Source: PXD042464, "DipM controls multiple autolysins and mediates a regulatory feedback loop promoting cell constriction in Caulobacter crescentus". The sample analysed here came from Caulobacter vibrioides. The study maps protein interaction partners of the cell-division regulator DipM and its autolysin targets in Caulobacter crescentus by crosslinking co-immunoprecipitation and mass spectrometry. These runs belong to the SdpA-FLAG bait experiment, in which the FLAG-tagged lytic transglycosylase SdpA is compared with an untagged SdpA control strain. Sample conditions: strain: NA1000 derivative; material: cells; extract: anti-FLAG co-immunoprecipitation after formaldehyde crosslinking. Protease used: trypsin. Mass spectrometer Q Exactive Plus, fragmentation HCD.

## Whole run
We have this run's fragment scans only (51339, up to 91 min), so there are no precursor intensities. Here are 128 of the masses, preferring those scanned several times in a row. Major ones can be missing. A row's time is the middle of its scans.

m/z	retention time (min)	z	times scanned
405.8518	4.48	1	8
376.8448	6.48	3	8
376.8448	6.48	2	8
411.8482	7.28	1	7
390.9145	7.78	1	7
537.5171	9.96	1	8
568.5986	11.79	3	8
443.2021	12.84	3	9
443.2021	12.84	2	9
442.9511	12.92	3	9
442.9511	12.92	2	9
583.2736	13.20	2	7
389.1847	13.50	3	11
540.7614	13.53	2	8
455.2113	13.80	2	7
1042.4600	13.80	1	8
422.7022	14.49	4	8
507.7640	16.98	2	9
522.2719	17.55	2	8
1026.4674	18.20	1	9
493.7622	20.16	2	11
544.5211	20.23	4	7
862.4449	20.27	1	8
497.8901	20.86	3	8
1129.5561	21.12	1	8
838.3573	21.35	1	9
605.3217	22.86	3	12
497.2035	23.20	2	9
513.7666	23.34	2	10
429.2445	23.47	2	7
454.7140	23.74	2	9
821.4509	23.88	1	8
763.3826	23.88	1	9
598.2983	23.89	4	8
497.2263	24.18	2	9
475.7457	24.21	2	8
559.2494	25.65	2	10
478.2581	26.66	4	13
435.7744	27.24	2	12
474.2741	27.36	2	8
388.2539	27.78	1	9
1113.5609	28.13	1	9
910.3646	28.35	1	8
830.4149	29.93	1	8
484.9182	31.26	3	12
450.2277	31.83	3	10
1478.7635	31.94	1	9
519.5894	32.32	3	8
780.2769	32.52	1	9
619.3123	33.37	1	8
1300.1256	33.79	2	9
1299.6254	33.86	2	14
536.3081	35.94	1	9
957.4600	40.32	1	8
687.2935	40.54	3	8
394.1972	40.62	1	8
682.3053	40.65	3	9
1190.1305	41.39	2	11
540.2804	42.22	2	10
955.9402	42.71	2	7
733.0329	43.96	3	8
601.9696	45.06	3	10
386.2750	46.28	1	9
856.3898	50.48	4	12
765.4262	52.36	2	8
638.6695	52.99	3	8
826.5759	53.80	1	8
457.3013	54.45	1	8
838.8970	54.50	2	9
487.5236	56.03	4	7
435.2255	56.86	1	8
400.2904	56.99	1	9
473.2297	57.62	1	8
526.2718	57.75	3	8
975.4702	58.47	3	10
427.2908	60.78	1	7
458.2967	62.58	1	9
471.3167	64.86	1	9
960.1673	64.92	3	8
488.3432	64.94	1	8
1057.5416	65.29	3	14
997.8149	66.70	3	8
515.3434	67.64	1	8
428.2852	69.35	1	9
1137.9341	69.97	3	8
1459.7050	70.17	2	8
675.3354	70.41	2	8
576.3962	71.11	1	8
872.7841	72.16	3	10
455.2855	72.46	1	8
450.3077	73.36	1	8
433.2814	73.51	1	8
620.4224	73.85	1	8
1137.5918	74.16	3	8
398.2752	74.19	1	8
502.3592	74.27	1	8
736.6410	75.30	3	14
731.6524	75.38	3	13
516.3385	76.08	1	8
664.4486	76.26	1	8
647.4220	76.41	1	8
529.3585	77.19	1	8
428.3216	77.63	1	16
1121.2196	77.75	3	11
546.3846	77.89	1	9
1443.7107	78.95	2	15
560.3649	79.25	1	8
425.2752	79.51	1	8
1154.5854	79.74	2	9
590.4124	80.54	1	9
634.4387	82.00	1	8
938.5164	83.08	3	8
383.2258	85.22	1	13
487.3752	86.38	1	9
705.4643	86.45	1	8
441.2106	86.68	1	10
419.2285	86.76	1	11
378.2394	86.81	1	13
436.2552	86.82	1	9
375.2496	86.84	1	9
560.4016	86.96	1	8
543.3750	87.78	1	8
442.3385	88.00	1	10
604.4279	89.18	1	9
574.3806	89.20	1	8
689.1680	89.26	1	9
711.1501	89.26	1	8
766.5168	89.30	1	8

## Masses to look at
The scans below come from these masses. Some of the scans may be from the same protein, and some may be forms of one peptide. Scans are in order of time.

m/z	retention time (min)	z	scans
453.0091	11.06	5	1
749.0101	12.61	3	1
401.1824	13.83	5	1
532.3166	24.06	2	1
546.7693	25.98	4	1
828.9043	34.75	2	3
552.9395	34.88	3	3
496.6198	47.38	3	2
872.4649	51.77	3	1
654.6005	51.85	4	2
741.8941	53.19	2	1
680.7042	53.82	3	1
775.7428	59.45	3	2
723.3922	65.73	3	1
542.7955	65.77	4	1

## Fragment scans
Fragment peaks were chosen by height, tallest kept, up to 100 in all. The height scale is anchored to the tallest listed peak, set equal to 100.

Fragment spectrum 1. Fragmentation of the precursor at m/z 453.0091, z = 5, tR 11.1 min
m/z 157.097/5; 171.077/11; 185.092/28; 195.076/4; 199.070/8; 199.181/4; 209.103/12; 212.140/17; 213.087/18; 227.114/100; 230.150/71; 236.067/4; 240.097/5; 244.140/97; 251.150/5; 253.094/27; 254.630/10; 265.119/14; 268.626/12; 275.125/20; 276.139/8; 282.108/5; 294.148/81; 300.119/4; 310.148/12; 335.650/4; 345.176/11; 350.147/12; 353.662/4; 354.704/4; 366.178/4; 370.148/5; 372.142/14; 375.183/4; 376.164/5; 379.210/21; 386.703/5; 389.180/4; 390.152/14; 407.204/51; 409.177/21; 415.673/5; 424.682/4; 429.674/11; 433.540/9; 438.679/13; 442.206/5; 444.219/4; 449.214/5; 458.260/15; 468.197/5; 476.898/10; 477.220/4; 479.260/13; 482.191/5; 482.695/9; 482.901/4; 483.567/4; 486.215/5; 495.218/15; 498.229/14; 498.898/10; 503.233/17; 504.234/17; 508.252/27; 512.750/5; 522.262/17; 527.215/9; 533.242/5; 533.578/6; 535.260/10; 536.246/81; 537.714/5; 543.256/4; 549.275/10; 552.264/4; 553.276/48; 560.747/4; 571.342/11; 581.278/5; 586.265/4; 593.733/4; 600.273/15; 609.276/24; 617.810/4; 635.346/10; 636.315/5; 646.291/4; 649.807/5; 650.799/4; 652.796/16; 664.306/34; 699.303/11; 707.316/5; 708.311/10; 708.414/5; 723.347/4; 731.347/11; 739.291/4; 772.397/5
Marked peaks: 294.15 -> y2, 409.18 -> y3, 522.26 -> y4, 635.35 -> y5, 772.40 -> y6, 386.70 -> y6^2, 444.22 -> y7^2, 512.75 -> y8^2, 581.28 -> y9^2, 649.81 -> y10^2, 433.54 -> y10^3, 707.32 -> y11^2, 504.23 -> y12^3, 533.24 -> y13^3, 244.14 -> b2, 407.20 -> b3, 536.25 -> b4, 268.63 -> b4^2, 664.31 -> b5, 230.15 -> y2-64, 276.14 -> y2-18, 345.18 -> y3-64, 458.26 -> y4-64, 571.34 -> y5-64, 354.70 -> y6-64^2, 549.28 -> y9-64^2, 617.81 -> y10-64^2, 227.11 -> b2-17, 646.29 -> b5-18, 379.21 -> a3, 508.25 -> a4, 157.10 -> internal SP-28, 185.09 -> internal SP, 213.09 -> internal PD, 251.15 -> internal HL, 253.09 -> internal DH, 275.13 -> internal HH, 282.11 -> internal SPD-18, 300.12 -> internal SPD, 350.15 -> internal PDH, 366.18 -> internal DHL, 390.15 -> internal DHH, 449.21 -> internal RYE, 479.26 -> internal DHLI, 503.23 -> internal HDHL, 527.22 -> internal DHHH, 739.29 -> internal PDHHHD, 533.58 -> y13^3 isotope
Best hit: SRYEQSPDHHHDHLIDM[Oxidation]K 99%
Source protein: Ferric uptake regulation protein (fur, A0A0H3C2M1)

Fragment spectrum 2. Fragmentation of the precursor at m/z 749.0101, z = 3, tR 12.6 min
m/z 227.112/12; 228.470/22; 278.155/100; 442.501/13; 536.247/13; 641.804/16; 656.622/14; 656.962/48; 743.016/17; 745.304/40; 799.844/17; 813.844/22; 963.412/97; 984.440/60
Relative to scan 1, the neutral mass is about 16.00 Da lighter. Shared peaks include scan 1's b4. Moved by the same mass, divided by the ion's charge: that scan's y2 to 278.16, y10^2 to 641.80.
Marked peaks: 278.16 -> y2, 641.80 -> y10^2, 536.25 -> b4, 963.41 -> b8, 745.30 -> b12^2, 813.84 -> b13^2, 984.44 -> b16^2, 227.11 -> b2-17, 743.02 -> parent-18^3
Best hit: SRYEQSPDHHHDHLIDMK 90%
Source protein: Ferric uptake regulation protein (fur, A0A0H3C2M1)

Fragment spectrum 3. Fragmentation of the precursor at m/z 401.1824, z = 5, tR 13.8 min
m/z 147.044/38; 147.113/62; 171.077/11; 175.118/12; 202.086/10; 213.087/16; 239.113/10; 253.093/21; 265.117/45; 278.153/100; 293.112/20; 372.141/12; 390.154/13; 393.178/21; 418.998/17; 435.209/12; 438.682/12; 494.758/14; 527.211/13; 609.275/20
Marked peaks: 147.11 -> y1, 278.15 -> y2, 393.18 -> y3, 293.11 -> b2, 265.12 -> a2, 213.09 -> internal PD, 253.09 -> internal DH, 390.15 -> internal DHH, 527.21 -> internal DHHH
Best hit: YEQSPDHHHDHLIDMK 90%
Source protein: Ferric uptake regulation protein (fur, A0A0H3C2M1)

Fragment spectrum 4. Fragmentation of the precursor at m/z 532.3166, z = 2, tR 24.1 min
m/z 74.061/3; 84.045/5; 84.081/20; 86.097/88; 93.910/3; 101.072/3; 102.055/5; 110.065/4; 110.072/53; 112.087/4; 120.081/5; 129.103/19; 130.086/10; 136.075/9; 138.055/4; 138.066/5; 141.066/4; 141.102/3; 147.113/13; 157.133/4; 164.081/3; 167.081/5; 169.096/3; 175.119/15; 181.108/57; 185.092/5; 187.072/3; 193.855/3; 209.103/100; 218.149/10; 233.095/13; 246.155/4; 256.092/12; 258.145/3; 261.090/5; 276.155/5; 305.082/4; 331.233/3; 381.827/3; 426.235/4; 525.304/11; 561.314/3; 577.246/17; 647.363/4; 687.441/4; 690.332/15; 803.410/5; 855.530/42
Marked peaks: 147.11 -> y1, 218.15 -> y2, 331.23 -> y3, 687.44 -> y7, 855.53 -> y9, 209.10 -> b2, 129.10 -> y1-18, 130.09 -> y1-17, 181.11 -> a2, 141.10 -> internal AP-28, 169.10 -> internal AP, 258.15 -> internal LSG, 426.24 -> internal PALSG, 525.30 -> internal PALSGV, 84.08 -> immonium K-17, 86.10 -> immonium L/I, 110.07 -> immonium H
Best hit: HAPALSGVLAK 99%
Source protein: 23S rRNA Gm2251 methyltransferase (CCNA_01297, A0A0H3C674)

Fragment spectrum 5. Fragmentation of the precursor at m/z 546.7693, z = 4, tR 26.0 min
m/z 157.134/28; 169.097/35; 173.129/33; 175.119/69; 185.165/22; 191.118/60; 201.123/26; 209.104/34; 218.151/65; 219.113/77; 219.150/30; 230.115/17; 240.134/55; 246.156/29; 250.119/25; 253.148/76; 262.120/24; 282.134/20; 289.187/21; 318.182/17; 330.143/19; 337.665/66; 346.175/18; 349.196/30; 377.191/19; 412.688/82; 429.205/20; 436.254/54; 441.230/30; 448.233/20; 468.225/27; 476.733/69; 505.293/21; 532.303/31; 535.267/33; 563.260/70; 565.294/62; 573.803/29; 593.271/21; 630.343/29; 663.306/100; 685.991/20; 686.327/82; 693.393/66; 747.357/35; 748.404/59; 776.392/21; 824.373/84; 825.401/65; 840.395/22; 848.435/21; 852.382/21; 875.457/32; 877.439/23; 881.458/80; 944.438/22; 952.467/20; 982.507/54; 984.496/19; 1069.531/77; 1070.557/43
Marked peaks: 218.15 -> y2, 289.19 -> y3, 436.25 -> y4, 565.29 -> y5, 693.39 -> y6, 881.46 -> y8, 441.23 -> y8^2, 982.51 -> y9, 1069.53 -> y10, 535.27 -> y10^2, 747.36 -> y13^2, 840.40 -> y15^2, 944.44 -> y17^2, 685.99 -> y19^3, 505.29 -> b5, 253.15 -> b5^2, 346.18 -> b7^2, 952.47 -> b9, 476.73 -> b9^2, 201.12 -> y2-17, 337.67 -> b7-17^2, 468.23 -> b9-17^2, 593.27 -> b11-17^2, 240.13 -> internal PAA, 377.19 -> internal PAAH, 448.23 -> internal PAAHA, 563.26 -> internal PAAHAD
Best hit: KPAAHADFNYSTGMKEFAAK 99%
Source protein: Cytochrome c2 (CCNA_03030, A0A0H3CC26)

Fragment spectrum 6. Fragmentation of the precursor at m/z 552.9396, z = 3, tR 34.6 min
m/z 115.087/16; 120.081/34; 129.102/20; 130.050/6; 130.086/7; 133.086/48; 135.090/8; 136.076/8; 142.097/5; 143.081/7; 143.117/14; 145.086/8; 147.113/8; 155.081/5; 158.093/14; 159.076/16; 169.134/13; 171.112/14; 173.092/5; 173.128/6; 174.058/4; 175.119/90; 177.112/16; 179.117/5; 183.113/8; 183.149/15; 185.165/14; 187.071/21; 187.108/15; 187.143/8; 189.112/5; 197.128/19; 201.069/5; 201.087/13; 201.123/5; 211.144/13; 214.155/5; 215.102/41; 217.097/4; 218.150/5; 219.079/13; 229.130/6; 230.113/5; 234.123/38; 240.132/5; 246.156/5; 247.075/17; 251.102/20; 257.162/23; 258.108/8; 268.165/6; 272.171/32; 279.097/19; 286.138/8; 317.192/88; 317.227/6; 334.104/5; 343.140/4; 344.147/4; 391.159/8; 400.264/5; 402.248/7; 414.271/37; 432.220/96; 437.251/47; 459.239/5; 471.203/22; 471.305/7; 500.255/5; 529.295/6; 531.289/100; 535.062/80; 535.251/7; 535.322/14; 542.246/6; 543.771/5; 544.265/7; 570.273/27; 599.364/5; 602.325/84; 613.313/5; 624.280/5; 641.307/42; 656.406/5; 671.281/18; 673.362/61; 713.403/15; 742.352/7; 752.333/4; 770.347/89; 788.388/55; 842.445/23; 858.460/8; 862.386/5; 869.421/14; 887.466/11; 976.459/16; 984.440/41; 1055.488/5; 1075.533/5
Marked peaks: 175.12 -> y1, 246.16 -> y2, 317.19 -> y3, 432.22 -> y4, 531.29 -> y5, 602.33 -> y6, 673.36 -> y7, 788.39 -> y8, 887.47 -> y9, 544.27 -> y11^2, 197.13 -> b2, 570.27 -> b6, 641.31 -> b7, 770.35 -> b8, 869.42 -> b9, 984.44 -> b10, 1055.49 -> b11, 158.09 -> y1-17, 229.13 -> y2-17, 179.12 -> b2-18, 624.28 -> b7-17, 752.33 -> b8-18, 169.13 -> a2, 613.31 -> a7, 742.35 -> a8, 115.09 -> internal AA-28, 143.08 -> internal AA, 143.12 -> internal AV-28, 159.08 -> internal DA-28, 171.11 -> internal AV, 173.09 -> internal AE-28, 187.07 -> internal DA, 187.11 -> internal VD-28, 201.09 -> internal AE, 215.10 -> internal VD, 258.11 -> internal DAA, 286.14 -> internal VDA, 344.15 -> internal EVD, 471.20 -> internal PMGGQ
Best hit: VPMGGQAEVDAAVDAAR 99%
Source protein: Alpha-ketoglutaric semialdehyde dehydrogenase xylA (xylA, A0A0H3C801)

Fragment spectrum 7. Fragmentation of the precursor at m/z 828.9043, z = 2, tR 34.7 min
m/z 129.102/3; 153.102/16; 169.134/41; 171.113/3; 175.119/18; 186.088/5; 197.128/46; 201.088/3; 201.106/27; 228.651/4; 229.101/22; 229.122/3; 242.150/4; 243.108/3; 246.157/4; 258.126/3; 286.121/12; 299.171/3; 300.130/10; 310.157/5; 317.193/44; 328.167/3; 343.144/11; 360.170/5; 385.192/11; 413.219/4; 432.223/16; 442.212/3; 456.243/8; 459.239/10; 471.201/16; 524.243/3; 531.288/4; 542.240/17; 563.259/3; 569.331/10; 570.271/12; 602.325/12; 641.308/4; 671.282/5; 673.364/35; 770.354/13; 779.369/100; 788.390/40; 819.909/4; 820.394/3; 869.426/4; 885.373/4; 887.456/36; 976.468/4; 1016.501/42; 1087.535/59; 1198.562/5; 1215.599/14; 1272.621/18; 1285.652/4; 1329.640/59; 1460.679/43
Same neutral mass as scan 6, at another charge and at about the same time. Shared peaks include that scan's y2, y3, y4, y5, y6, y7, y8 and y9.
Marked peaks: 175.12 -> y1, 246.16 -> y2, 317.19 -> y3, 432.22 -> y4, 531.29 -> y5, 602.33 -> y6, 673.36 -> y7, 788.39 -> y8, 887.46 -> y9, 1016.50 -> y10, 1087.54 -> y11, 1215.60 -> y12, 1272.62 -> y13, 1329.64 -> y14, 1460.68 -> y15, 779.37 -> y16^2, 197.13 -> b2, 328.17 -> b3, 385.19 -> b4, 442.21 -> b5, 570.27 -> b6, 641.31 -> b7, 770.35 -> b8, 869.43 -> b9, 1198.56 -> y12-17, 310.16 -> b3-18, 169.13 -> a2, 820.39 -> parent-17^2, 171.11 -> internal AV, 186.09 -> internal GQ, 201.09 -> internal AE, 201.11 -> internal PM-28, 229.10 -> internal PM, 242.15 -> internal AAV, 243.11 -> internal GGQ, 286.12 -> internal PMG, 343.14 -> internal PMGG, 471.20 -> internal PMGGQ, 542.24 -> internal PMGGQA
Best hit: VPMGGQAEVDAAVDAAR 99%
Source protein: Alpha-ketoglutaric semialdehyde dehydrogenase xylA (xylA, A0A0H3C801)

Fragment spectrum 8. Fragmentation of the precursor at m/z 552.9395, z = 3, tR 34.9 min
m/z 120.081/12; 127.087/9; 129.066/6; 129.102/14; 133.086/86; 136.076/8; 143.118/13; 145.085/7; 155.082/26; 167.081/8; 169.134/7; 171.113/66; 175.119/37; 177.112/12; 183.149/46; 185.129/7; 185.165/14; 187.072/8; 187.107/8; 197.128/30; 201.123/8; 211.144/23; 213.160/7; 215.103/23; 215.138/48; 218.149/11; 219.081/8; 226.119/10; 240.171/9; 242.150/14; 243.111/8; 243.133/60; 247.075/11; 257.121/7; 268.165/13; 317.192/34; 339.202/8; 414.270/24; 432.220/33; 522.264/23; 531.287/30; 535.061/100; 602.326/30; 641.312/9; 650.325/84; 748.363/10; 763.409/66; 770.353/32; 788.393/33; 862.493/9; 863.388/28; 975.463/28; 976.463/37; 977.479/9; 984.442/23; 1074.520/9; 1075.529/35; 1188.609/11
Same precursor as scan 6 and at about the same time. Recurring here: scan 6's b8, b10, y1, y3, y4, y5, y6 and y8.
Marked peaks: 175.12 -> y1, 317.19 -> y3, 432.22 -> y4, 531.29 -> y5, 602.33 -> y6, 788.39 -> y8, 197.13 -> b2, 641.31 -> b7, 770.35 -> b8, 984.44 -> b10, 169.13 -> a2, 242.15 -> internal AAV, 243.11 -> internal GGQ
Best hit: VPMGGQAEVDAAVDAAR 99%
Source protein: Alpha-ketoglutaric semialdehyde dehydrogenase xylA (xylA, A0A0H3C801)

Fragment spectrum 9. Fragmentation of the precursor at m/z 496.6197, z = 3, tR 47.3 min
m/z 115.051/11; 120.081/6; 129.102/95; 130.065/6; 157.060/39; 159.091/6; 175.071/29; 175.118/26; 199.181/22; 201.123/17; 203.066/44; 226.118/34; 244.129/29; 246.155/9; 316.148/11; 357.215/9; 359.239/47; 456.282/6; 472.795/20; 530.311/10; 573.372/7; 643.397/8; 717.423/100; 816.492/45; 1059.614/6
Marked peaks: 175.12 -> y1, 246.16 -> y2, 359.24 -> y3, 573.37 -> y5, 717.42 -> y7, 816.49 -> y8, 472.80 -> y9^2, 1059.61 -> y10, 530.31 -> y10^2, 643.40 -> y12^2, 203.07 -> b2, 316.15 -> b3, 175.07 -> a2, 244.13 -> internal DK, 357.22 -> internal LDK, 456.28 -> internal LDKV
Best hit: SDLLDKVGSTIIAR 99%
Source protein: Alpha-ketoglutaric semialdehyde dehydrogenase xylA (xylA, A0A0H3C801)

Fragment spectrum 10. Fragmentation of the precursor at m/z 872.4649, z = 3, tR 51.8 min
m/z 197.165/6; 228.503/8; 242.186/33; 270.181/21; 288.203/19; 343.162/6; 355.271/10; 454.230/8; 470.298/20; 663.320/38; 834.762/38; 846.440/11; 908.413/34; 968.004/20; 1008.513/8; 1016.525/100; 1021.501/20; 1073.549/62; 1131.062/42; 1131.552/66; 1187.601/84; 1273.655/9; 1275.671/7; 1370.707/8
Marked peaks: 663.32 -> y6, 1273.66 -> y12, 846.44 -> y15^2, 968.00 -> y17^2, 1016.53 -> y18^2, 1073.55 -> y19^2, 1131.06 -> y20^2, 1187.60 -> y21^2, 242.19 -> b2, 355.27 -> b3, 470.30 -> b4, 343.16 -> internal LDN
Best hit: IKLDNPGWYVRPTLIADTQAGMR 90%
Source protein: Alpha-ketoglutaric semialdehyde dehydrogenase xylA (xylA, A0A0H3C801)

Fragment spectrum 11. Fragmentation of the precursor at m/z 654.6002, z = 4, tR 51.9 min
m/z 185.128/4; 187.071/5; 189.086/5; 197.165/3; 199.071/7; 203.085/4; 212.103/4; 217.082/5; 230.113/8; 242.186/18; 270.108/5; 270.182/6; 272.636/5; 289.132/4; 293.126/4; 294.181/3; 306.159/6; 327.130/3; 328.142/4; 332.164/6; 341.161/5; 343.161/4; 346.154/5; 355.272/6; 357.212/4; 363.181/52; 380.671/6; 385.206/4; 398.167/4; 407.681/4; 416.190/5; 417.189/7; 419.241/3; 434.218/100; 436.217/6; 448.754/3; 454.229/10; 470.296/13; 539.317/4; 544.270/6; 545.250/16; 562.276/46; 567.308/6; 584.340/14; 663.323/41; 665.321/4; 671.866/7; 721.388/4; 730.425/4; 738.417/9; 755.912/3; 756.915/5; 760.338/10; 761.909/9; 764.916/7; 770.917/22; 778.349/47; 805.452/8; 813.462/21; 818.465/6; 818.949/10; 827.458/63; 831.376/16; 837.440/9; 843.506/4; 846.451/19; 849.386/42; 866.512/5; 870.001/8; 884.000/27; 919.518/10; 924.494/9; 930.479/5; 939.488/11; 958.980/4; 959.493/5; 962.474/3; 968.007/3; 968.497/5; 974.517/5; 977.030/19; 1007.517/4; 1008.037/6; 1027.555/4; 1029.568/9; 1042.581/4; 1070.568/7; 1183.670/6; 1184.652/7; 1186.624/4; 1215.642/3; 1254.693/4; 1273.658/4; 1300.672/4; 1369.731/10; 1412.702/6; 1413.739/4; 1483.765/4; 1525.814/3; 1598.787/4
Same neutral mass as scan 10, in a different charge state and at about the same time. Recurring here: scan 10's b2, b3, b4, y6, y12, y15^2 and y17^2.
Marked peaks: 306.16 -> y2, 363.18 -> y3, 434.22 -> y4, 562.28 -> y5, 663.32 -> y6, 332.16 -> y6^2, 778.35 -> y7, 849.39 -> y8, 962.47 -> y9, 1273.66 -> y12, 764.92 -> y14^2, 846.45 -> y15^2, 939.49 -> y16^2, 968.01 -> y17^2, 242.19 -> b2, 355.27 -> b3, 470.30 -> b4, 584.34 -> b5, 738.42 -> b7, 924.49 -> b8, 1186.62 -> b10, 671.87 -> b11^2, 770.92 -> b13^2, 827.46 -> b14^2, 884.00 -> b15^2, 919.52 -> b16^2, 977.03 -> b17^2, 1027.56 -> b18^2, 289.13 -> y2-17, 346.15 -> y3-17, 417.19 -> y4-17, 545.25 -> y5-17, 760.34 -> y7-18, 380.67 -> y7-18^2, 831.38 -> y8-18, 416.19 -> y8-18^2, 755.91 -> y14-18^2, 837.44 -> y15-18^2, 930.48 -> y16-18^2, 959.49 -> y17-17^2, 1007.52 -> y18-18^2, 567.31 -> b5-17, 721.39 -> b7-17, 761.91 -> b13-18^2, 818.95 -> b14-17^2, 185.13 -> internal IA, 187.07 -> internal AD, 189.09 -> internal DT-28, 199.07 -> internal DT-18, 212.10 -> internal NP, 217.08 -> internal DT, 230.11 -> internal TQ, 327.13 -> internal DNP, 341.16 -> internal PGW, 343.16 -> internal LDN, 357.21 -> internal KLD, 419.24 -> internal YVR
Best hit: IKLDNPGWYVRPTLIADTQAGMR 99%
Source protein: Alpha-ketoglutaric semialdehyde dehydrogenase xylA (xylA, A0A0H3C801)

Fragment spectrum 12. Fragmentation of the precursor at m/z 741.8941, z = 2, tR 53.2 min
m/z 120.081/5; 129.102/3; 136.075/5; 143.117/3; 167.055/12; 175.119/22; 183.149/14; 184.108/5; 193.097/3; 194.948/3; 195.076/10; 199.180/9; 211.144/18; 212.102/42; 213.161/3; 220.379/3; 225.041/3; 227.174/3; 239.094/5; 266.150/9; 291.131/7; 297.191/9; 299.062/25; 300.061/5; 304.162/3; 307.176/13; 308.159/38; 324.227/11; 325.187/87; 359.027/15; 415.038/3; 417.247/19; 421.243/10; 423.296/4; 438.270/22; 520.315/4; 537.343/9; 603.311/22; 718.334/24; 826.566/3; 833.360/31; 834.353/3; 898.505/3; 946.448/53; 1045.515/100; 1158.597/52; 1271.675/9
Marked peaks: 175.12 -> y1, 304.16 -> y2, 417.25 -> y3, 603.31 -> y5, 718.33 -> y6, 833.36 -> y7, 946.45 -> y8, 1045.52 -> y9, 1158.60 -> y10, 1271.68 -> y11, 212.10 -> b2, 325.19 -> b3, 438.27 -> b4, 537.34 -> b5, 195.08 -> b2-17, 307.18 -> b3-18, 308.16 -> b3-17, 421.24 -> b4-17, 520.32 -> b5-17, 184.11 -> a2, 297.19 -> a3, 183.15 -> internal PL-28, 199.18 -> internal LI-28, 211.14 -> internal PL, 213.16 -> internal IV, 227.17 -> internal LI, 324.23 -> internal PLI, 423.30 -> internal PLIV
Best hit: NPLIVLDDADLER 99%
Source protein: Alpha-ketoglutaric semialdehyde dehydrogenase xylA (xylA, A0A0H3C801)

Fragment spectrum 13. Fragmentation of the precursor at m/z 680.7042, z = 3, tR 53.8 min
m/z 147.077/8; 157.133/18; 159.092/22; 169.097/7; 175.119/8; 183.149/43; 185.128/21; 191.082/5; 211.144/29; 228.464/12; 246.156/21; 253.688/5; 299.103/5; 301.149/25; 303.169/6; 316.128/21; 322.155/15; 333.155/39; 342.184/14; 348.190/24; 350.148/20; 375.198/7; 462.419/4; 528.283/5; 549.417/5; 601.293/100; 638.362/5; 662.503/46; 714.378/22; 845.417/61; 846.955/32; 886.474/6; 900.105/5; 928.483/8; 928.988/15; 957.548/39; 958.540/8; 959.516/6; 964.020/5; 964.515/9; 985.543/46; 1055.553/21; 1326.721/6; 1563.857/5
Marked peaks: 175.12 -> y1, 246.16 -> y2, 375.20 -> y3, 601.29 -> y5, 301.15 -> y5^2, 714.38 -> y6, 845.42 -> y7, 1055.55 -> y9, 528.28 -> y9^2, 846.96 -> y15^2, 928.48 -> y16^2, 185.13 -> b2, 348.19 -> b3, 886.47 -> b8, 985.54 -> b9, 1326.72 -> b12, 157.13 -> a2, 957.55 -> a9, 183.15 -> internal PI-28, 211.14 -> internal PI, 342.18 -> internal PIM, 638.36 -> internal PIRDGV, 928.99 -> y16^2 isotope
Best hit: LAYPIRDGVPIMLPEEAR 99%
Source protein: UPF0434 protein CCNA_00107 (CCNA_00107, B8GXJ8)

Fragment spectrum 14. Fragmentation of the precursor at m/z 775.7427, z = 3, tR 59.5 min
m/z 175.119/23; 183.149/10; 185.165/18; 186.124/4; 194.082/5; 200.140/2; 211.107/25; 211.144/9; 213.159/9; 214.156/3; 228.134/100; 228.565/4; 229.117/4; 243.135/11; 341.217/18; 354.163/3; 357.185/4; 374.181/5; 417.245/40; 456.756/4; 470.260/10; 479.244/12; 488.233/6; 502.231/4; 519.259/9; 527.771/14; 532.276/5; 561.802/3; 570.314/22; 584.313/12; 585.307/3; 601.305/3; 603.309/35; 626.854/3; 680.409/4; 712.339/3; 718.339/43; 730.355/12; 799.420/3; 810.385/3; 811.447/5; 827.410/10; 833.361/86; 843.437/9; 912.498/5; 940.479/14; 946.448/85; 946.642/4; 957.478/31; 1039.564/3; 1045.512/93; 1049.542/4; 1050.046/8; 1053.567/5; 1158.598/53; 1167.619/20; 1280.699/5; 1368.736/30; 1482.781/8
Relative to scan 12, the neutral mass is about 842.43 Da heavier. Recurring here: scan 12's y1, y3, y5, y6, y7, y8, y9 and y10. Moved by the same mass: that scan's b3 to 1167.62 (b11 here), b4 to 1280.70 (b12 here).
Marked peaks: 175.12 -> y1, 417.25 -> y3, 532.28 -> y4, 603.31 -> y5, 718.34 -> y6, 833.36 -> y7, 946.45 -> y8, 1045.51 -> y9, 1158.60 -> y10, 1368.74 -> y12, 1482.78 -> y13, 1049.54 -> y19^2, 228.13 -> b2, 341.22 -> b3, 470.26 -> b4, 601.31 -> b5, 843.44 -> b8, 957.48 -> b9, 479.24 -> b9^2, 527.77 -> b10^2, 1167.62 -> b11, 584.31 -> b11^2, 1280.70 -> b12, 211.11 -> b2-17, 519.26 -> b10-17^2, 200.14 -> a2, 183.15 -> internal PL-28, 185.17 -> internal IV-28, 186.12 -> internal GK, 211.14 -> internal PL, 213.16 -> internal IV, 229.12 -> internal LD, 243.14 -> internal LE, 357.19 -> internal GGKN, 502.23 -> internal QLEM, 1050.05 -> y19^2 isotope
Best hit: VQLEMGGKNPLIVLDDADLER 99%
Source protein: Alpha-ketoglutaric semialdehyde dehydrogenase xylA (xylA, A0A0H3C801)

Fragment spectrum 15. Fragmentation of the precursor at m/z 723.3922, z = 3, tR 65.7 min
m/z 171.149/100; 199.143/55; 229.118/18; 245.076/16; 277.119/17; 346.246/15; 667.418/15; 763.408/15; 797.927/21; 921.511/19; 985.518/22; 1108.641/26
Marked peaks: 346.25 -> y3, 667.42 -> y6, 1108.64 -> y10, 797.93 -> y14^2, 985.52 -> y17^2, 199.14 -> b2, 171.15 -> a2, 229.12 -> internal VE, 245.08 -> internal DE, 277.12 -> internal EF
Best hit: VVEFVDEEIEALQHAIAKK 90%
Source protein: Ferric uptake regulation protein (fur, A0A0H3C2M1)

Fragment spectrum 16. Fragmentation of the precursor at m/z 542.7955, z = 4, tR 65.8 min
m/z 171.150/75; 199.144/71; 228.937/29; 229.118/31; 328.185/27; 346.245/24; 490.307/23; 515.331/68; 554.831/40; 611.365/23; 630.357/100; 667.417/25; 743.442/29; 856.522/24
Same neutral mass as scan 15, in a different charge state and at about the same time. Shared peaks include that scan's b2, y3 and y6.
Marked peaks: 346.25 -> y3, 667.42 -> y6, 490.31 -> y9^2, 554.83 -> y10^2, 611.37 -> y11^2, 199.14 -> b2, 328.19 -> b3, 171.15 -> a2
Best hit: VVEFVDEEIEALQHAIAKK 90%
Source protein: Ferric uptake regulation protein (fur, A0A0H3C2M1)
Probable co-eluting peptide: LDLLDGLIGR, charge 2, m/z 542.82; its peaks: 229.12 -> b2, 515.33 -> y5, 630.36 -> y6, 743.44 -> y7, 856.52 -> y8

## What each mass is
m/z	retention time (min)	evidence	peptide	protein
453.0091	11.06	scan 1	SRYEQSPDHHHDHLIDM[Oxidation]K	fur
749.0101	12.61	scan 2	SRYEQSPDHHHDHLIDMK	fur
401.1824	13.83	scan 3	YEQSPDHHHDHLIDMK	fur
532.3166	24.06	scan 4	HAPALSGVLAK	23S rRNA Gm2251 methyltransferase (A0A0H3C674)
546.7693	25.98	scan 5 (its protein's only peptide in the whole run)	KPAAHADFNYSTGMKEFAAK	Cytochrome c2 (A0A0H3CC26) (rests on one peptide)
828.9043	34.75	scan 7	VPMGGQAEVDAAVDAAR	xylA
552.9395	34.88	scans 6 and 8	VPMGGQAEVDAAVDAAR	xylA
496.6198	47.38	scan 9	SDLLDKVGSTIIAR	xylA
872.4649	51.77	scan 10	IKLDNPGWYVRPTLIADTQAGMR	xylA
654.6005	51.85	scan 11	IKLDNPGWYVRPTLIADTQAGMR	xylA
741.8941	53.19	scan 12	NPLIVLDDADLER	xylA
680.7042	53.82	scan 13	LAYPIRDGVPIMLPEEAR	CCNA_00107
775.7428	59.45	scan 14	VQLEMGGKNPLIVLDDADLER	xylA
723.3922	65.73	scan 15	VVEFVDEEIEALQHAIAKK	fur
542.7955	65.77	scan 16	VVEFVDEEIEALQHAIAKK	fur

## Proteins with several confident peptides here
- Scans 1, 2, 3, 15 and 16: 3 peptides of Ferric uptake regulation protein (fur, A0A0H3C2M1). These scans cover residues 77-94 and 98-116 of its 135 residues.
- Scans 6, 7, 8, 9, 10, 11, 12 and 14: 5 peptides of Alpha-ketoglutaric semialdehyde dehydrogenase xylA (xylA, A0A0H3C801). These scans cover residues 35-51, 66-79, 244-264 and 353-375 of its 478 residues.